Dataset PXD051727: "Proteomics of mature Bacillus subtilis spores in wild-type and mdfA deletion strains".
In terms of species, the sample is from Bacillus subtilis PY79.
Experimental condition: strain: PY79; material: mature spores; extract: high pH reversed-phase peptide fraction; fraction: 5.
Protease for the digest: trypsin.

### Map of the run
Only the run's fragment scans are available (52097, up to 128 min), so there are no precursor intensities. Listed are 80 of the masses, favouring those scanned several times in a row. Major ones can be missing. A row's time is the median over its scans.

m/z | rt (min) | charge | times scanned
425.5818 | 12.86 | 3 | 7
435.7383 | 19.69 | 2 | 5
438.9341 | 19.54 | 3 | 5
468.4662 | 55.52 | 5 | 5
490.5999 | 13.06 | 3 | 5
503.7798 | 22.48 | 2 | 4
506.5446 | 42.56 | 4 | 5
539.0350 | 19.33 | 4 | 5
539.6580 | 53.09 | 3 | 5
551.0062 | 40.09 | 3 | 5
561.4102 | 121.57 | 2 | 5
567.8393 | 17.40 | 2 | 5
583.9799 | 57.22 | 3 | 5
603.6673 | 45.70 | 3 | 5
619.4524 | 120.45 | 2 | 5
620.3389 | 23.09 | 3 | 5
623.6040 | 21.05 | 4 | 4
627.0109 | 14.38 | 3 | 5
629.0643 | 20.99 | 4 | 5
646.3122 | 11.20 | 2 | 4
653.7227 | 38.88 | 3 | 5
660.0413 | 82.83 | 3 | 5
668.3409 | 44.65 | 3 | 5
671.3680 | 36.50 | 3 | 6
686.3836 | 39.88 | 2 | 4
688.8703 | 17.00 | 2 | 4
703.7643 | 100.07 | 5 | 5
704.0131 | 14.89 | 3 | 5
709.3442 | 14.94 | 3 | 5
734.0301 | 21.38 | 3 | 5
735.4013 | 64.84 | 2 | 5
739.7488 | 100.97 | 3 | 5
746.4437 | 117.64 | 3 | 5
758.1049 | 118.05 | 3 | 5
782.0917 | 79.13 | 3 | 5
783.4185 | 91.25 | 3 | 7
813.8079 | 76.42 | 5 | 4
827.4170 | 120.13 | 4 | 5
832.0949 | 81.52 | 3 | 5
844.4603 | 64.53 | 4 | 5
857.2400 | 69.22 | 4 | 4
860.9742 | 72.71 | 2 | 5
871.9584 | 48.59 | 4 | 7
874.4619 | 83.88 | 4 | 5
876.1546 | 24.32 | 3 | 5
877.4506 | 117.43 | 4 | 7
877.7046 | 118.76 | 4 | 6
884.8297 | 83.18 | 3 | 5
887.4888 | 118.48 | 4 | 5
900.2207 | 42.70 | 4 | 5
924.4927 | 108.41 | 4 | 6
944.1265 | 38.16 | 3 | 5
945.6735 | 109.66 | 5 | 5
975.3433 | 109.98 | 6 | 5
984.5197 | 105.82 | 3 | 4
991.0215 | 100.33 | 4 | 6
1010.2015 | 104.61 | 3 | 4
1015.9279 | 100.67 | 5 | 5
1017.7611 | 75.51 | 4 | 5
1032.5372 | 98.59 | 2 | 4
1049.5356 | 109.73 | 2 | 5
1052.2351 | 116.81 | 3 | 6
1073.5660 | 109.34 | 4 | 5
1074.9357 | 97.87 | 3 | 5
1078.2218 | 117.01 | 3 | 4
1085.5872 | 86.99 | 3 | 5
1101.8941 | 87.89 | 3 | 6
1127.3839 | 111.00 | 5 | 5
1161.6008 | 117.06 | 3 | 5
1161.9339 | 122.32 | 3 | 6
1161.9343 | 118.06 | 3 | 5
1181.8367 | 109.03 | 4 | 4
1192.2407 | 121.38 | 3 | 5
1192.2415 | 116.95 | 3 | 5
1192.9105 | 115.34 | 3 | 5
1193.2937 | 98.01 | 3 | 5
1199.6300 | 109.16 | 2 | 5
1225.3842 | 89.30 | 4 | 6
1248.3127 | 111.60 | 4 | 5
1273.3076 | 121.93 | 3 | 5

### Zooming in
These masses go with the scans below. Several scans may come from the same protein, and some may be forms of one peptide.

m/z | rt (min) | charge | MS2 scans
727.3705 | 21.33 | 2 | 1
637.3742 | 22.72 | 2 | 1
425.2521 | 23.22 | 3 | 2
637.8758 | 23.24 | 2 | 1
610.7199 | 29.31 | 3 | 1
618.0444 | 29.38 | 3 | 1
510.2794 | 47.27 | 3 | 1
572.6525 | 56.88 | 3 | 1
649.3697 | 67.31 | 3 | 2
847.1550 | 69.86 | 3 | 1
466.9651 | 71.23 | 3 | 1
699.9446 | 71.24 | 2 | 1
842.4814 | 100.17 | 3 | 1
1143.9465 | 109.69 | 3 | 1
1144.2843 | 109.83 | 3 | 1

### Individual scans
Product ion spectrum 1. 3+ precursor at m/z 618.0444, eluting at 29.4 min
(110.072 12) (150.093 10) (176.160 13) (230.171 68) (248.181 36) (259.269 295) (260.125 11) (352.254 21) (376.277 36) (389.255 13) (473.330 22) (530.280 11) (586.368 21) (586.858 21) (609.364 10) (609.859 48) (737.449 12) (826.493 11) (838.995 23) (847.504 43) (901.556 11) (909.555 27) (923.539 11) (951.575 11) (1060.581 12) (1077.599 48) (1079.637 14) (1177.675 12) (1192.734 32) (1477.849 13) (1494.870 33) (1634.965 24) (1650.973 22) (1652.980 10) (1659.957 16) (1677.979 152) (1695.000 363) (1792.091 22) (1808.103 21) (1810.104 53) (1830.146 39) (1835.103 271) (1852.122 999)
Proposed peptides:
1. [TMT6plex]-K[TMT6plex]GERPEVVTK[TMT6plex] plus a sodium ion in place of a proton (+21.982 Da), site not determined (prob. 40%)
From: Putative Rieske 2Fe-2S iron-sulfur protein YhfW (yhfW, O07622), if the peptide is right
Ions assigned: y1 +K[TMT6plex] 376.277, y5 826.493, y6 +P 923.539, y7 +R 1079.637, b6 1177.675, prec 1852.122, whole tag 230.171

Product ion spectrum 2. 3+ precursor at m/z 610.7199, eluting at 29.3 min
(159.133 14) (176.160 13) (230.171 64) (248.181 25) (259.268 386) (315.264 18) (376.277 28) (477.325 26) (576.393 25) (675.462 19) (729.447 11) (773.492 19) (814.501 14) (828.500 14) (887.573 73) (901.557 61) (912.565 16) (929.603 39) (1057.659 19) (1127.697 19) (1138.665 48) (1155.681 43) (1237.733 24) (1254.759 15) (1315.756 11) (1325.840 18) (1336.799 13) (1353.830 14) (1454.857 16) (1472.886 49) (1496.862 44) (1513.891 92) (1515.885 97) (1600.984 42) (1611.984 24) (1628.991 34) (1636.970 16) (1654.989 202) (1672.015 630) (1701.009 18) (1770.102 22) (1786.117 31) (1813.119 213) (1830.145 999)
Proposed peptides:
1. [TMT6plex]-K[TMT6plex]GERPEVVTK[TMT6plex] (prob. 90%)
From: Putative Rieske 2Fe-2S iron-sulfur protein YhfW (yhfW, O07622)
Ions assigned: y1 +K[TMT6plex] 376.277, y2 +T 477.325, y3 +V 576.393, y4 +V 675.462, y6 +PE 901.557, y7 +R 1057.659, b3 +[TMT6plex]-K[TMT6plex]GE 773.492, b4 +R 929.603, b6 +PE 1155.681, b7 +V 1254.759, b8 +V 1353.830, b4-NH3 912.565, b6-NH3 1138.665, b7-NH3 1237.733, b8-NH3 1336.799, a6 1127.697, a8 1325.840, prec 1830.145, whole tag 230.171

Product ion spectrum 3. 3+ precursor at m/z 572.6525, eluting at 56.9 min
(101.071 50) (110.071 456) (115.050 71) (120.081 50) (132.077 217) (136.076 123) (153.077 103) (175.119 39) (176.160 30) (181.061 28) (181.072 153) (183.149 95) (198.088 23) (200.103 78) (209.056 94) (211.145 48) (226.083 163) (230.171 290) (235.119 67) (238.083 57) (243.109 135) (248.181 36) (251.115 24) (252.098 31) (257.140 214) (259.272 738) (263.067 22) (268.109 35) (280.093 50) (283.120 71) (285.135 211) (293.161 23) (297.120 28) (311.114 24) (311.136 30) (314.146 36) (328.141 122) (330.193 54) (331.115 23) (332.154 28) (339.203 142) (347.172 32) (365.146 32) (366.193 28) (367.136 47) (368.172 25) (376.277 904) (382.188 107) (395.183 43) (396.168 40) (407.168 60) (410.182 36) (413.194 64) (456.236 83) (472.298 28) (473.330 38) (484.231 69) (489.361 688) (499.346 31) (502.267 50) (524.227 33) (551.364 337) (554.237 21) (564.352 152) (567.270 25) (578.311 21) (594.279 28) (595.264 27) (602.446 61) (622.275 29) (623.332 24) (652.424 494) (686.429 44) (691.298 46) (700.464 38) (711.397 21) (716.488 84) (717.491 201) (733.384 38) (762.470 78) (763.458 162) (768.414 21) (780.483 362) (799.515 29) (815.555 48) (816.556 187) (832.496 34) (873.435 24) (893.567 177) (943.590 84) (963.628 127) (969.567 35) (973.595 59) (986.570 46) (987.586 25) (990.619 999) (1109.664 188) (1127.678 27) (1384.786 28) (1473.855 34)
Proposed peptides:
1. NQAQFHPLQYLK[TMT6plex] (prob. 99%)
From: Putative Rieske 2Fe-2S iron-sulfur protein YhfW (yhfW, O07622)
Ions assigned: y1 +K[TMT6plex] 376.277, y2 +L 489.361, y3 +Y 652.424, y4 +Q 780.483, y5 +L 893.567, y6 +P 990.619, y7 +H 1127.678, y10 +AQF 1473.855, b2 +NQ 243.109, b3 +A 314.146, y4-H2O 762.470, y4-NH3 763.458, y6-NH3 973.595, b2-NH3 226.083, b3-NH3 297.120, int. PL-CO 183.149, int. QA 200.103, int. PL 211.145, int. HP 235.119, int. FH-CO 257.140, int. FH 285.135, int. PLQ 339.203, int. AQF 347.172, int. FHP 382.188, int. QFH 413.194, int. AQFH 484.231, int. PLQY 502.267, Q immonium 101.071, H immonium 110.071, F immonium 120.081, Y immonium 136.076, whole tag 230.171

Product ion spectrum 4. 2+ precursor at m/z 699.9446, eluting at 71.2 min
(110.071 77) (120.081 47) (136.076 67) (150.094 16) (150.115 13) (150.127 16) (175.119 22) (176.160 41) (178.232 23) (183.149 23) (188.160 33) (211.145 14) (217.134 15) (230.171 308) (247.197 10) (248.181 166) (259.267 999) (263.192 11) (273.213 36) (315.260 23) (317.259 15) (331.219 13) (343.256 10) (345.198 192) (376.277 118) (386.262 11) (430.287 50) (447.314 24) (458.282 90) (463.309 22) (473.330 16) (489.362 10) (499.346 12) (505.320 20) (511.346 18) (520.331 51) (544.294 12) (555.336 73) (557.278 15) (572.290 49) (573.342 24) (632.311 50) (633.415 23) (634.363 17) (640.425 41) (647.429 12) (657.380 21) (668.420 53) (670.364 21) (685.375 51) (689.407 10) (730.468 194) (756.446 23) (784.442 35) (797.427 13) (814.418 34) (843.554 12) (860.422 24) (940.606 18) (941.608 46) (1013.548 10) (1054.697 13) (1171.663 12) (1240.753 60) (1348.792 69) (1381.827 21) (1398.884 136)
Proposed peptides:
1. [TMT6plex]-DLPIPLGSK[TMT6plex] picked at isotope +1 (prob. 99%)
From: Putative Rieske 2Fe-2S iron-sulfur protein YhfW (yhfW, O07622)
Ions assigned: y1 +K[TMT6plex] 376.277, y2 +S 463.309, y3 +G 520.331, y4 +L 633.415, y5 +P 730.468, y6 +I 843.554, y7 +P 940.606, b1 +[TMT6plex]-D 345.198, b2 +L 458.282, b3 +P 555.336, b4 +I 668.420, a2 430.287, a4 640.425, whole tag 230.171, y7 M+1 941.608

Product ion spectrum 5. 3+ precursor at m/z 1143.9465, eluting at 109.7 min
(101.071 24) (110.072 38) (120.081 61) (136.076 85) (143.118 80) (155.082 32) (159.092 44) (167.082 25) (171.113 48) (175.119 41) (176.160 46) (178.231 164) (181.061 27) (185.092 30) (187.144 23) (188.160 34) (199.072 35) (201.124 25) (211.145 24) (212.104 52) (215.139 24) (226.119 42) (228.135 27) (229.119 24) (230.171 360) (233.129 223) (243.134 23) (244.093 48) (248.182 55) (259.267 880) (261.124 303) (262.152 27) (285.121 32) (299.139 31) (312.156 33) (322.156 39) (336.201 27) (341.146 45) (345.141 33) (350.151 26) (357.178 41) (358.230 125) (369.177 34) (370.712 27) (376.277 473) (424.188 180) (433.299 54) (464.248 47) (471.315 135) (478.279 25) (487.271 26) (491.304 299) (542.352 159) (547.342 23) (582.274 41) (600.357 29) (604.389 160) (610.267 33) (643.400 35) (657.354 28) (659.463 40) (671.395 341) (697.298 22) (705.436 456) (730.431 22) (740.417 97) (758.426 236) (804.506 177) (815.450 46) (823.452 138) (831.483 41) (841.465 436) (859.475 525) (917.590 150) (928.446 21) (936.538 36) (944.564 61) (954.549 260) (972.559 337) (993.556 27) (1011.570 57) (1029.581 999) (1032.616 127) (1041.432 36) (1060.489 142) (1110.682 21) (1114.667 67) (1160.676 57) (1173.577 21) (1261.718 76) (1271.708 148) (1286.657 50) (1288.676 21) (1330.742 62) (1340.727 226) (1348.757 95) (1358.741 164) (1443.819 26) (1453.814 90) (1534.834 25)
Proposed peptides:
1. [TMT6plex]-QLAESTIGIESIPYYWSTQDLVTIDK[TMT6plex] picked at isotope +1 (prob. 99%)
From: Putative Rieske 2Fe-2S iron-sulfur protein YhfW (yhfW, O07622)
Ions assigned: y1 +K[TMT6plex] 376.277, y2 +D 491.304, y3 +I 604.389, y4 +T 705.436, y5 +V 804.506, y6 +L 917.590, y7 +D 1032.616, y8 +Q 1160.676, y9 +T 1261.718, y10 +S 1348.757, y11 +W 1534.834, b1 +[TMT6plex]-Q 358.230, b2 +L 471.315, b3 +A 542.352, b4 +E 671.395, b5 +S 758.426, b6 +T 859.475, b7 +I 972.559, b8 +G 1029.581, b10 +IE 1271.708, b11 +S 1358.741, y10-H2O 1330.742, b5-H2O 740.417, b6-H2O 841.465, b7-H2O 954.549, b8-H2O 1011.570, b11-H2O 1340.727, b12-H2O 1453.814, a4 643.400, a5 730.431, a6 831.483, a7 944.564, int. IG-CO 143.118, int. IG 171.113, int. TI-CO 187.144, int. SI 201.124, int. IP 211.145, int. TI 215.139, int. DL 229.119, int. PY-CO 233.129, int. IE 243.134, int. QD 244.093, int. PY 261.124, int. YW-CO 322.156, int. TQD 345.141, int. YW 350.151, int. QDL 357.178, int. PYY 424.188, int. PYYW 610.267, int. PYYWS 697.298, Q immonium 101.071, Y immonium 136.076, W immonium 159.092, whole tag 230.171

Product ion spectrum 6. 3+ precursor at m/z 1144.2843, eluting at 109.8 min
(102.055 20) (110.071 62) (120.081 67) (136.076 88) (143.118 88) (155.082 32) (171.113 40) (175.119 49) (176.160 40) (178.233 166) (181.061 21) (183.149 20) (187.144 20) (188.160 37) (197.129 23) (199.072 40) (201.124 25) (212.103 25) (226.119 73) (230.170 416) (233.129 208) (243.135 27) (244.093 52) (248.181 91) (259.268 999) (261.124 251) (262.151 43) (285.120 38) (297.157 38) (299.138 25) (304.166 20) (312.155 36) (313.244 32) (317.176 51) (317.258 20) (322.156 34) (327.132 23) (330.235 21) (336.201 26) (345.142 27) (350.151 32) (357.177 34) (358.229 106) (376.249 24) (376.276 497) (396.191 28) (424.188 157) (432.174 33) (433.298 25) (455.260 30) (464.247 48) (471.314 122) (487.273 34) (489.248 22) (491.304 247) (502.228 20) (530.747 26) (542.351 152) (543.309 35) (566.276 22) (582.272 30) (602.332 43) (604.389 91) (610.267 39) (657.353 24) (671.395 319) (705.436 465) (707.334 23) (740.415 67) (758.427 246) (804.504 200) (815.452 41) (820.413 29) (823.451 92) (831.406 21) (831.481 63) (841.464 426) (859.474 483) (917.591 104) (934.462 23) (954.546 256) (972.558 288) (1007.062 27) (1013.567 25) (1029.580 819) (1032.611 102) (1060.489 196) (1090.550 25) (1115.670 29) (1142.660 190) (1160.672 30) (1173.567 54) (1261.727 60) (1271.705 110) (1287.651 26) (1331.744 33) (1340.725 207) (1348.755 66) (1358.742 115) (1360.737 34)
Proposed peptides:
1. [TMT6plex]-QLAESTIGIESIPYYWSTQDLVTIDK[TMT6plex] picked at isotope +2 (prob. 99%)
From: Putative Rieske 2Fe-2S iron-sulfur protein YhfW (yhfW, O07622)
Ions assigned: y1 +K[TMT6plex] 376.276, y2 +D 491.304, y3 +I 604.389, y4 +T 705.436, y5 +V 804.504, y6 +L 917.591, y7 +D 1032.611, y8 +Q 1160.672, y9 +T 1261.727, y10 +S 1348.755, b1 +[TMT6plex]-Q 358.229, b2 +L 471.314, b3 +A 542.351, b4 +E 671.395, b5 +S 758.427, b6 +T 859.474, b7 +I 972.558, b8 +G 1029.580, b9 +I 1142.660, b10 +E 1271.705, b11 +S 1358.742, b5-H2O 740.415, b6-H2O 841.464, b7-H2O 954.546, b11-H2O 1340.725, a1 330.235, a6 831.481, int. IG-CO 143.118, int. IG 171.113, int. SI 201.124, int. PY-CO 233.129, int. IE 243.135, int. QD 244.093, int. PY 261.124, int. YY-CO 299.138, int. YW-CO 322.156, int. YY 327.132, int. TQD 345.142, int. YW 350.151, int. QDL 357.177, int. PYY 424.188, int. STQD 432.174, int. PYYW 610.267, E immonium 102.055, Y immonium 136.076, whole tag 230.170

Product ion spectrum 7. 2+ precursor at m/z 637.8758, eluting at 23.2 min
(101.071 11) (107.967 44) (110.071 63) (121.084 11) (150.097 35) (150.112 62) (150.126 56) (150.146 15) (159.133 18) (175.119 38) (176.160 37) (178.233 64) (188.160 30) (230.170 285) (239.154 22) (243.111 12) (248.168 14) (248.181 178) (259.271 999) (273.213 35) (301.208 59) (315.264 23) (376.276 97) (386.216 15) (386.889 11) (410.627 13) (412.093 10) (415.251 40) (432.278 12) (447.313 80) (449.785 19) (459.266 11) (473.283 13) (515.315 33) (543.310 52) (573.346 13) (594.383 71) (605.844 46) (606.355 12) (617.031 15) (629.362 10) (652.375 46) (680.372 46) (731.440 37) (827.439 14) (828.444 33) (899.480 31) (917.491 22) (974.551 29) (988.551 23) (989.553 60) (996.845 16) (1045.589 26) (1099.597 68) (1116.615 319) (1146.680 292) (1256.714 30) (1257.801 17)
Proposed peptides:
1. [TMT6plex]-ANQHFAK[TMT6plex] picked at isotope +1 (prob. 99%)
From: Putative Rieske 2Fe-2S iron-sulfur protein YhfW (yhfW, O07622)
Ions assigned: y1 +K[TMT6plex] 376.276, y2 +A 447.313, y3 +F 594.383, y4 +H 731.440, b1 +[TMT6plex]-A 301.208, b2 +N 415.251, b3 +Q 543.310, b4 +H 680.372, b5 +F 827.439, a1 273.213, a3 515.315, a4 652.375, Q immonium 101.071, H immonium 110.071, whole tag 230.170, b5 M+1 828.444

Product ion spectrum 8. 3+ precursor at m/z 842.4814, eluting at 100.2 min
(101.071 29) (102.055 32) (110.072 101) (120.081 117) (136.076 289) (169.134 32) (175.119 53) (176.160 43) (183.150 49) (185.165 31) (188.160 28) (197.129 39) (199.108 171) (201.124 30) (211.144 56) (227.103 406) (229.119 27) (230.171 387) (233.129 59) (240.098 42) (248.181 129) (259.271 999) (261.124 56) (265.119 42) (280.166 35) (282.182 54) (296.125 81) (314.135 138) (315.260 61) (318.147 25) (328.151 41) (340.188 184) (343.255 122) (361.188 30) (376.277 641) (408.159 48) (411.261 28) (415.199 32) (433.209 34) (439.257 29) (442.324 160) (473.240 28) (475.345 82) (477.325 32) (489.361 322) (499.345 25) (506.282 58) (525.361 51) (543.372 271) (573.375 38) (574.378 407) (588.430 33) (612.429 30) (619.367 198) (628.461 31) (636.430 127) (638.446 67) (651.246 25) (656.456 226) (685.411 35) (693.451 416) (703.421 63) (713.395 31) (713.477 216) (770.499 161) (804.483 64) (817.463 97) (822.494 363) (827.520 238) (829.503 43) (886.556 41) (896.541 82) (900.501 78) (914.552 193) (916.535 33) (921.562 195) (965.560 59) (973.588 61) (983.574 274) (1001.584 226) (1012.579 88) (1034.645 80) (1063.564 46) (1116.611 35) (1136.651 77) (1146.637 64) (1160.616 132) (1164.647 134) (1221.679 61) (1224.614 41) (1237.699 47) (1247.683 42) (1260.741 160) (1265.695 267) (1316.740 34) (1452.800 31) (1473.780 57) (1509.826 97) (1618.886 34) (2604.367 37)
Proposed peptides:
1. [TMT6plex]-IVTIGGGSSYTPELVEGFIK[TMT6plex] (prob. 99%)
From: Probable 6-phospho-beta-glucosidase (licH, P46320)
Ions assigned: y1 +K[TMT6plex] 376.277, y2 +I 489.361, y3 +F 636.430, y4 +G 693.451, y5 +E 822.494, y6 +V 921.562, y7 +L 1034.645, y9 +PE 1260.741, b1 +[TMT6plex]-I 343.255, b2 +V 442.324, b3 +T 543.372, b4 +I 656.456, b5 +G 713.477, b6 +G 770.499, b7 +G 827.520, b8 +S 914.552, b9 +S 1001.584, b10 +Y 1164.647, b11 +T 1265.695, y5-H2O 804.483, b3-H2O 525.361, b4-H2O 638.446, b8-H2O 896.541, b9-H2O 983.574, b10-H2O 1146.637, b11-H2O 1247.683, b13-H2O 1473.780, a1 315.260, a4 628.461, a8 886.556, a9 973.588, a10 1136.651, a11 1237.699, int. TP 199.108, int. VT 201.124, int. PE 227.103, int. VE 229.119, int. YT 265.119, int. TPE 328.151, int. PEL 340.188, int. VEGF 433.209, int. PELV 439.257, E immonium 102.055, F immonium 120.081, Y immonium 136.076, whole tag 230.171

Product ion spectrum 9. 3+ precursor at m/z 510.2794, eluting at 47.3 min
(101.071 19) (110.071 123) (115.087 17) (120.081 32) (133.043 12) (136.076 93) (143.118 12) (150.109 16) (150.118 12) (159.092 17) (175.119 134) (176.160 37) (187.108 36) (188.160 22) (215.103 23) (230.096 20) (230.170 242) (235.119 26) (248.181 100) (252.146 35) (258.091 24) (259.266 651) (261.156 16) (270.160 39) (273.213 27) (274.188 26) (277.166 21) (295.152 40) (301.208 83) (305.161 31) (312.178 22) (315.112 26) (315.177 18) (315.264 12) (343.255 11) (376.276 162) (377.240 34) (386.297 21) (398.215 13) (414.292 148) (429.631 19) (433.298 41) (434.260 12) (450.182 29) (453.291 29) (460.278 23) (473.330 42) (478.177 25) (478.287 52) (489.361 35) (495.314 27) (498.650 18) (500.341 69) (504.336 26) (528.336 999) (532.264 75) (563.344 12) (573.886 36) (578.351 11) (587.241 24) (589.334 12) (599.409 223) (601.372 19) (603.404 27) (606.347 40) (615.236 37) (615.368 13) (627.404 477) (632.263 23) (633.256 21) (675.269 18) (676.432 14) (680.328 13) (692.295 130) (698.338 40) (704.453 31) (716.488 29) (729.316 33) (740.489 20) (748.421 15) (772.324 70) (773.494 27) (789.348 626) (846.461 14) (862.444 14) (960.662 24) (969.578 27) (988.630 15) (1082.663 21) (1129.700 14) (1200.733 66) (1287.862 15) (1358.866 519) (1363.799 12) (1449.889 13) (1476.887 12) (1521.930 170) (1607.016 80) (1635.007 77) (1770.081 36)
Proposed peptides:
1. [TMT6plex]-ALNVIPC[Carbamidomethyl]GYHR (prob. 99%)
From: Probable 6-phospho-beta-glucosidase (licH, P46320)
Ions assigned: y1 +R 175.119, y2 +H 312.178, y4 +GY 532.264, y5 +C[Carbamidomethyl] 692.295, y6 +P 789.348, b1 +[TMT6plex]-A 301.208, b2 +L 414.292, b3 +N 528.336, b4 +V 627.404, b5 +I 740.489, y2-NH3 295.152, y5-NH3 675.269, y6-NH3 772.324, a1 273.213, a2 386.297, a3 500.341, a4 599.409, int. PC[Carbamidomethyl]-CO 230.096, int. PC[Carbamidomethyl] 258.091, int. PC[Carbamidomethyl]G 315.112, int. PC[Carbamidomethyl]GY 478.177, int. PC[Carbamidomethyl]GYH 615.236, H immonium 110.071, C(cam) immonium 133.043, Y immonium 136.076, whole tag 230.170

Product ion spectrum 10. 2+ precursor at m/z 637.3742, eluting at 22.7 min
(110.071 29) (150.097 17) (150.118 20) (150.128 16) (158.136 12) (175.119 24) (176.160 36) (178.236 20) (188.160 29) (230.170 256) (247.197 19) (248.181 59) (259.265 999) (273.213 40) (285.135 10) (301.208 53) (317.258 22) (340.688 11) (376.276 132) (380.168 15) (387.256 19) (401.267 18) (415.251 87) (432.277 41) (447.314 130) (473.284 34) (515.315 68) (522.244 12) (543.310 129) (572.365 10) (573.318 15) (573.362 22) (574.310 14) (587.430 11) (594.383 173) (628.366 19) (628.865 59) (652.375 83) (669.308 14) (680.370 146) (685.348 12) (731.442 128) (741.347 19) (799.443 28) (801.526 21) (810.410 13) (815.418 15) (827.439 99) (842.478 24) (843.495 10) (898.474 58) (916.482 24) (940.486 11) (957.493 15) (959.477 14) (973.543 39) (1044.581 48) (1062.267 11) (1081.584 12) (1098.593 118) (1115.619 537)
Proposed peptides:
1. [TMT6plex]-ANQHFAK[TMT6plex] (prob. 99%)
From: Putative Rieske 2Fe-2S iron-sulfur protein YhfW (yhfW, O07622)
Ions assigned: y1 +K[TMT6plex] 376.276, y2 +A 447.314, y3 +F 594.383, y4 +H 731.442, y6 +NQ 973.543, b1 +[TMT6plex]-A 301.208, b2 +N 415.251, b3 +Q 543.310, b4 +H 680.370, b4 2+ 340.688, b5 +F 827.439, b6 +A 898.474, y5-NH3 842.478, b5-NH3 810.410, a1 273.213, a2 387.256, a3 515.315, a4 652.375, a5 799.443, prec-H2O 2+ 628.366, prec-NH3 2+ 628.865, int. NQH 380.168, H immonium 110.071, whole tag 230.170

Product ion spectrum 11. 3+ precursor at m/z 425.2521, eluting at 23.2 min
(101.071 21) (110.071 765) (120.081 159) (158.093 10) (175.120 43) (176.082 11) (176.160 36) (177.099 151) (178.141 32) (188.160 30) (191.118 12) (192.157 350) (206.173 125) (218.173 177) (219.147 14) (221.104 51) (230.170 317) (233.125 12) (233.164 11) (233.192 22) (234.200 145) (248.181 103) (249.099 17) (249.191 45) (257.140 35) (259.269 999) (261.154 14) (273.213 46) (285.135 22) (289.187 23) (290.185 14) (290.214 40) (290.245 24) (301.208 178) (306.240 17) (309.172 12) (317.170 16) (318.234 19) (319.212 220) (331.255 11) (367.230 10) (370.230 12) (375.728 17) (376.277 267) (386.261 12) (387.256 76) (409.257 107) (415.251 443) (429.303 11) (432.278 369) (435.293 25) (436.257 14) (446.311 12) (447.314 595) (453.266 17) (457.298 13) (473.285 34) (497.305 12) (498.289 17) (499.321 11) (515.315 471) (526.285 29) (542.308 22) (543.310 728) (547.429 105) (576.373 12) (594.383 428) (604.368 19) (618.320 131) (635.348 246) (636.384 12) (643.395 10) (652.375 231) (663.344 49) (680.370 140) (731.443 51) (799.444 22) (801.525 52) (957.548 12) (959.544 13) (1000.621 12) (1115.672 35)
Same neutral mass as scan 10, in a different charge state and at about the same time. Shared peaks include that scan's b1, b2, b3, b4, y1, y2, y3 and y4.
Proposed peptides:
1. [TMT6plex]-ANQHFAK[TMT6plex] (prob. 99%)
From: Putative Rieske 2Fe-2S iron-sulfur protein YhfW (yhfW, O07622)
Ions assigned: y1 +K[TMT6plex] 376.277, y2 +A 447.314, y3 +F 594.383, y4 +H 731.443, b1 +[TMT6plex]-A 301.208, b2 +N 415.251, b3 +Q 543.310, b4 +H 680.370, y2-H2O 429.303, y3-H2O 576.373, b3-NH3 526.285, b4-NH3 663.344, a1 273.213, a2 387.256, a3 515.315, a4 652.375, int. HF-CO 257.140, int. HF 285.135, Q immonium 101.071, H immonium 110.071, F immonium 120.081, whole tag 230.170

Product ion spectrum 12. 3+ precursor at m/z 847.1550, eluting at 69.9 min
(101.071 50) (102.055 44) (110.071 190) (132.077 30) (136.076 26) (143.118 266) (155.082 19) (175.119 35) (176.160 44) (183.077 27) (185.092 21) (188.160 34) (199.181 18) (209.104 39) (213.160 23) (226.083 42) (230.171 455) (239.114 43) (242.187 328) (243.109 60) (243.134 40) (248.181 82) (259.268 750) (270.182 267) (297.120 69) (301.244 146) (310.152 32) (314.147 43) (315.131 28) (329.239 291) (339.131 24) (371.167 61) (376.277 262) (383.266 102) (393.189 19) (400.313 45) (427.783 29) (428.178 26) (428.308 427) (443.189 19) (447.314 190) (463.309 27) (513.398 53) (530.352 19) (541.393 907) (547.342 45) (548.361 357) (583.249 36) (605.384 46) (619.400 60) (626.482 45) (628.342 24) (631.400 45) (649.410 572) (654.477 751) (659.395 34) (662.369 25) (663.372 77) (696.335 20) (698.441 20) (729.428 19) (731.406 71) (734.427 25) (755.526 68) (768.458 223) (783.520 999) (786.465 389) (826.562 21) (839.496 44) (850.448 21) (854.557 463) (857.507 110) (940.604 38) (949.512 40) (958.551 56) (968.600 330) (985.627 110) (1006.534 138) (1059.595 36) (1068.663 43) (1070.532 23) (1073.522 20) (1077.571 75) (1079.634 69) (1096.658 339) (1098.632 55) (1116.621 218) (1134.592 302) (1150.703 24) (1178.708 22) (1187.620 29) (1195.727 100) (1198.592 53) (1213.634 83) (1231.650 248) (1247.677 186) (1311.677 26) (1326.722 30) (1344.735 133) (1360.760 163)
Proposed peptides:
1. [TMT6plex]-VVLIEANQVLN[Deamidated]GTTAHTTAK[TMT6plex] (prob. 90%)
From: Putative Rieske 2Fe-2S iron-sulfur protein YhfW (yhfW, O07622)
Ions assigned: y1 +K[TMT6plex] 376.277, y2 +A 447.314, y3 +T 548.361, y4 +T 649.410, y5 +H 786.465, y6 +A 857.507, y7 +T 958.551, y8 +T 1059.595, y9 +G 1116.621, y10 +N[Deamidated] 1231.650, y11 +L 1344.735, b1 +[TMT6plex]-V 329.239, b2 +V 428.308, b3 +L 541.393, b4 +I 654.477, b5 +E 783.520, b6 +A 854.557, b7 +N 968.600, b8 +Q 1096.658, b9 +V 1195.727, y3-H2O 530.352, y4-H2O 631.400, y5-H2O 768.458, y6-H2O 839.496, y10-H2O 1213.634, y11-H2O 1326.722, b8-NH3 1079.634, b9-NH3 1178.708, a1 301.244, a2 400.313, a3 513.398, a4 626.482, a5 755.526, a6 826.562, a7 940.604, a8 1068.663, int. AH 209.104, int. VL 213.160, int. HT 239.114, int. NQ 243.109, int. IE 243.134, int. EAN-H2O 297.120, int. TAH 310.152, int. ANQ 314.147, int. EAN 315.131, int. EANQ 443.189, Q immonium 101.071, E immonium 102.055, H immonium 110.071, whole tag 230.171

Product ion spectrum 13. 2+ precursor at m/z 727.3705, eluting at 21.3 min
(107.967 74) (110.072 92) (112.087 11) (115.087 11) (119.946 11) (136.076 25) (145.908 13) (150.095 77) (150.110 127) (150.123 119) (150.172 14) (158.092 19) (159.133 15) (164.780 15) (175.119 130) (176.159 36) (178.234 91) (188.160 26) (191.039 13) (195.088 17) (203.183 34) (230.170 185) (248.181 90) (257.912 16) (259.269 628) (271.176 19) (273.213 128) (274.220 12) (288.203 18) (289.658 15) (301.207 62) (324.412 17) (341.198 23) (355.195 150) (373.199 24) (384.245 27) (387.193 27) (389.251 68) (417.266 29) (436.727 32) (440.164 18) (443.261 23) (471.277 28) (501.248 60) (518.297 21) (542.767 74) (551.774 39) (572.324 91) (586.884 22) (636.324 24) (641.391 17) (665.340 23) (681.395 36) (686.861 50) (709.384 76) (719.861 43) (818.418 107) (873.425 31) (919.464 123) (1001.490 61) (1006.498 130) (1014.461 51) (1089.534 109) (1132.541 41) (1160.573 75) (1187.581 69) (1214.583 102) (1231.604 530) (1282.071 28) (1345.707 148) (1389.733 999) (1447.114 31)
Proposed peptides:
1. [TMT6plex]-AM[Oxidation]STHYETLR (prob. 99%)
From: Putative Rieske 2Fe-2S iron-sulfur protein YhfW (yhfW, O07622)
Ions assigned: y1 +R 175.119, y2 +L 288.203, y3 +T 389.251, y4 +E 518.297, y6 +HY 818.418, y7 +T 919.464, y8 +S 1006.498, b1 +[TMT6plex]-A 301.207, b4 +M[Oxidation]ST 636.324, b5 2+ +H 387.193, y1-NH3 158.092, y2-NH3 271.176, y9-CH4SO 1089.534, b2-CH4SO 384.245, b3-CH4SO 471.277, b4-CH4SO 572.324, b5-CH4SO 709.384, b7-CH4SO 1001.490, a1 273.213, H immonium 110.072, R-NH3 immonium 112.087, Y immonium 136.076, whole tag 230.170

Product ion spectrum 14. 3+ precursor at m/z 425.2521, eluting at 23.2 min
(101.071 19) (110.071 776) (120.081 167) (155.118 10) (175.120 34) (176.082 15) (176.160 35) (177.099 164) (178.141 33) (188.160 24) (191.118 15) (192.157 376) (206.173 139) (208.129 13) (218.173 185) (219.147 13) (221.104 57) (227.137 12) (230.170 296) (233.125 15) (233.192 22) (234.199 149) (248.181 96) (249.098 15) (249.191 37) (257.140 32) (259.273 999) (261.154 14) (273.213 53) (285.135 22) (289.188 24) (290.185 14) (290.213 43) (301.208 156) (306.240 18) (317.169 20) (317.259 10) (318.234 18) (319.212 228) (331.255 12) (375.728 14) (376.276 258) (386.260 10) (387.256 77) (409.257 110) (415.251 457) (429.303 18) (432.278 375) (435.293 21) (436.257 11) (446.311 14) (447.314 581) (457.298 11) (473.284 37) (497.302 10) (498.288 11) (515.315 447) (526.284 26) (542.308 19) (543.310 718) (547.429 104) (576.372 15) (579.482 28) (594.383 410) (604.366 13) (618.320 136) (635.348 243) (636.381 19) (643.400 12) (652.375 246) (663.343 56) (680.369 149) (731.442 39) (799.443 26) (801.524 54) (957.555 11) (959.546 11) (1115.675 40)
The same precursor as scan 11 and at about the same time. Recurring here: scan 11's b1, b2, b3, b4, y1, y2, y3 and y4.
Proposed peptides:
1. [TMT6plex]-ANQHFAK[TMT6plex] (prob. 99%)
From: Putative Rieske 2Fe-2S iron-sulfur protein YhfW (yhfW, O07622)
Ions assigned: y1 +K[TMT6plex] 376.276, y2 +A 447.314, y3 +F 594.383, y4 +H 731.442, b1 +[TMT6plex]-A 301.208, b2 +N 415.251, b3 +Q 543.310, b4 +H 680.369, y2-H2O 429.303, y3-H2O 576.372, b3-NH3 526.284, b4-NH3 663.343, a1 273.213, a2 387.256, a3 515.315, a4 652.375, int. HF-CO 257.140, int. HF 285.135, Q immonium 101.071, H immonium 110.071, F immonium 120.081, whole tag 230.170

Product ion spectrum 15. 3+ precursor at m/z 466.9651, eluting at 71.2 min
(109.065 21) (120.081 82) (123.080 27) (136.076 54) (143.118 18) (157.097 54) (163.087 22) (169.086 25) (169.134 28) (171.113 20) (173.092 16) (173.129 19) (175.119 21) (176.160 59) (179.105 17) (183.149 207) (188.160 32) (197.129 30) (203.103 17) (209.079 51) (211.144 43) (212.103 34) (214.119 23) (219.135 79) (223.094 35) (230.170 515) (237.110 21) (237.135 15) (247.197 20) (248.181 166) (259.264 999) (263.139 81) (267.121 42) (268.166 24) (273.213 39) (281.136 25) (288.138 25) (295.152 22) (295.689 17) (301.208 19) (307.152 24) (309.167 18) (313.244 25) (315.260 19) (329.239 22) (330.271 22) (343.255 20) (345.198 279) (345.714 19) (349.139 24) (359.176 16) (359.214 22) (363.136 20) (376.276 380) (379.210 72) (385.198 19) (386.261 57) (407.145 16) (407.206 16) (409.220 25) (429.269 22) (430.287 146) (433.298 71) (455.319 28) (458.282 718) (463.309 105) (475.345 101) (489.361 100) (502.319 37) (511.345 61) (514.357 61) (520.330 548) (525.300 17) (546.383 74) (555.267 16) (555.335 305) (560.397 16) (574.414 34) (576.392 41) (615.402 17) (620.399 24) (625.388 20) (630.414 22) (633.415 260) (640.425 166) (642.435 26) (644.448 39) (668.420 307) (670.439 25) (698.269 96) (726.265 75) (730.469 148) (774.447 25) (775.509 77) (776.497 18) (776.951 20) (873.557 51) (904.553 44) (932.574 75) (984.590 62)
Proposed peptides:
1. [TMT6plex]-DLPIPLGSK[TMT6plex] picked at isotope +1 (prob. 99%)
From: Putative Rieske 2Fe-2S iron-sulfur protein YhfW (yhfW, O07622)
Ions assigned: y1 +K[TMT6plex] 376.276, y2 +S 463.309, y3 +G 520.330, y4 +L 633.415, y5 +P 730.469, b1 +[TMT6plex]-D 345.198, b2 +L 458.282, b3 +P 555.335, b4 +I 668.420, y3-H2O 502.319, y4-H2O 615.402, a2 430.287, a4 640.425, int. PLG 268.166, whole tag 230.170

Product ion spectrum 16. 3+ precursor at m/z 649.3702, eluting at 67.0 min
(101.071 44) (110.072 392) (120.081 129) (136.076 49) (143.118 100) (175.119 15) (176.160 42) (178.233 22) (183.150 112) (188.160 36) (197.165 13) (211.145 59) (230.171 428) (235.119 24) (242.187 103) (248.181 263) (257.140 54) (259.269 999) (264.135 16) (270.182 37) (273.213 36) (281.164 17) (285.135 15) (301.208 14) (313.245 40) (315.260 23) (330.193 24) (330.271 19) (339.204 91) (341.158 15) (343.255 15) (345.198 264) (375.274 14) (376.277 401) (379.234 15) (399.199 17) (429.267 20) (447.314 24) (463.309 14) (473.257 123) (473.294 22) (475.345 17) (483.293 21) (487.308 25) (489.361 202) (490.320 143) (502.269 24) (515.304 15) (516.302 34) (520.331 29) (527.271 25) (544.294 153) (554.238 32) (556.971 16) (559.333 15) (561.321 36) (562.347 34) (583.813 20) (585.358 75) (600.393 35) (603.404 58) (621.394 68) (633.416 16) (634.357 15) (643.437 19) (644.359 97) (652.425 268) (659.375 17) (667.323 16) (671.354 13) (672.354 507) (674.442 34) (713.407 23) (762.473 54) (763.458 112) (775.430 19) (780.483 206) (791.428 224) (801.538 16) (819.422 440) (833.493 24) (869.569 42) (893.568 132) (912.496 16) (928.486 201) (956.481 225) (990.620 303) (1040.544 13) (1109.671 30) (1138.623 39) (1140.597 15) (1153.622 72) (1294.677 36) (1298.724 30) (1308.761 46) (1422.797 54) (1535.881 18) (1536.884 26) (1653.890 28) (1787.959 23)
Against scan 3, the neutral mass is about 230.15 Da heavier. The peaks in common include scan 3's y1, y2, y3, y4, y5 and y6. Moved by the same mass: that scan's b2 to 473.257, b3 to 544.294.
Proposed peptides:
1. [TMT6plex]-N[Deamidated]QAQFHPLQYLK[TMT6plex] (prob. 99%)
From: Putative Rieske 2Fe-2S iron-sulfur protein YhfW (yhfW, O07622)
Ions assigned: y1 +K[TMT6plex] 376.277, y2 +L 489.361, y3 +Y 652.425, y4 +Q 780.483, y5 +L 893.568, y6 +P 990.620, b1 +[TMT6plex]-N[Deamidated] 345.198, b2 +Q 473.257, b3 +A 544.294, b4 +Q 672.354, b5 +F 819.422, b6 +H 956.481, b7 2+ +P 527.271, b8 2+ +L 583.813, b9 +Q 1294.677, y4-H2O 762.473, y4-NH3 763.458, a3 516.302, a4 644.359, a5 791.428, a6 928.486, int. PL-CO 183.150, int. PL 211.145, int. HP 235.119, int. FH-CO 257.140, int. FH 285.135, int. PLQ 339.204, int. PLQY 502.269, Q immonium 101.071, H immonium 110.072, F immonium 120.081, Y immonium 136.076, whole tag 230.171

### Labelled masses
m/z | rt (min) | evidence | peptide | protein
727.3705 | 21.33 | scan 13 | [TMT6plex]-AM[Oxidation]STHYETLR | yhfW
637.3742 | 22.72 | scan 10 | [TMT6plex]-ANQHFAK[TMT6plex] | yhfW
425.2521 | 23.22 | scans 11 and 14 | [TMT6plex]-ANQHFAK[TMT6plex] | yhfW
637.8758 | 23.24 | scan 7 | [TMT6plex]-ANQHFAK[TMT6plex] picked at isotope +1 | yhfW
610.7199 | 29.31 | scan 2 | [TMT6plex]-K[TMT6plex]GERPEVVTK[TMT6plex] | yhfW
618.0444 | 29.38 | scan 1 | [TMT6plex]-K[TMT6plex]GERPEVVTK[TMT6plex], carrying a sodium ion in place of a proton (+21.982 Da) at an undetermined site (only a guess) | yhfW, if the peptide is right
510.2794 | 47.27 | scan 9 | [TMT6plex]-ALNVIPC[Carbamidomethyl]GYHR | licH
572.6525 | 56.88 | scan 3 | NQAQFHPLQYLK[TMT6plex] | yhfW
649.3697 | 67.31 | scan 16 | [TMT6plex]-N[Deamidated]QAQFHPLQYLK[TMT6plex] | yhfW
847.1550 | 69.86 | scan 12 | [TMT6plex]-VVLIEANQVLN[Deamidated]GTTAHTTAK[TMT6plex] | yhfW
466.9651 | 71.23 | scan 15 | [TMT6plex]-DLPIPLGSK[TMT6plex] picked at isotope +1 | yhfW
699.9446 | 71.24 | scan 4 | [TMT6plex]-DLPIPLGSK[TMT6plex] picked at isotope +1 | yhfW
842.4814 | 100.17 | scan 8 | [TMT6plex]-IVTIGGGSSYTPELVEGFIK[TMT6plex] | licH
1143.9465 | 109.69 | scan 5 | [TMT6plex]-QLAESTIGIESIPYYWSTQDLVTIDK[TMT6plex] picked at isotope +1 | yhfW
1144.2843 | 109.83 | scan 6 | [TMT6plex]-QLAESTIGIESIPYYWSTQDLVTIDK[TMT6plex] picked at isotope +2 | yhfW

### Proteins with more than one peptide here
- Scans 2, 3, 4, 5, 6, 7, 10, 11, 12, 13, 14, 15 and 16: 7 peptides of Putative Rieske 2Fe-2S iron-sulfur protein YhfW (yhfW, O07622). These scans cover residues 2-8, 58-77, 162-170, 177-188, 212-221 and 306-341 of its 509 residues. Scan 1 may belong here too.
- Scans 8 and 9: 2 peptides of Probable 6-phospho-beta-glucosidase (licH, P46320). These scans cover residues 7-26 and 248-258 of its 442 residues.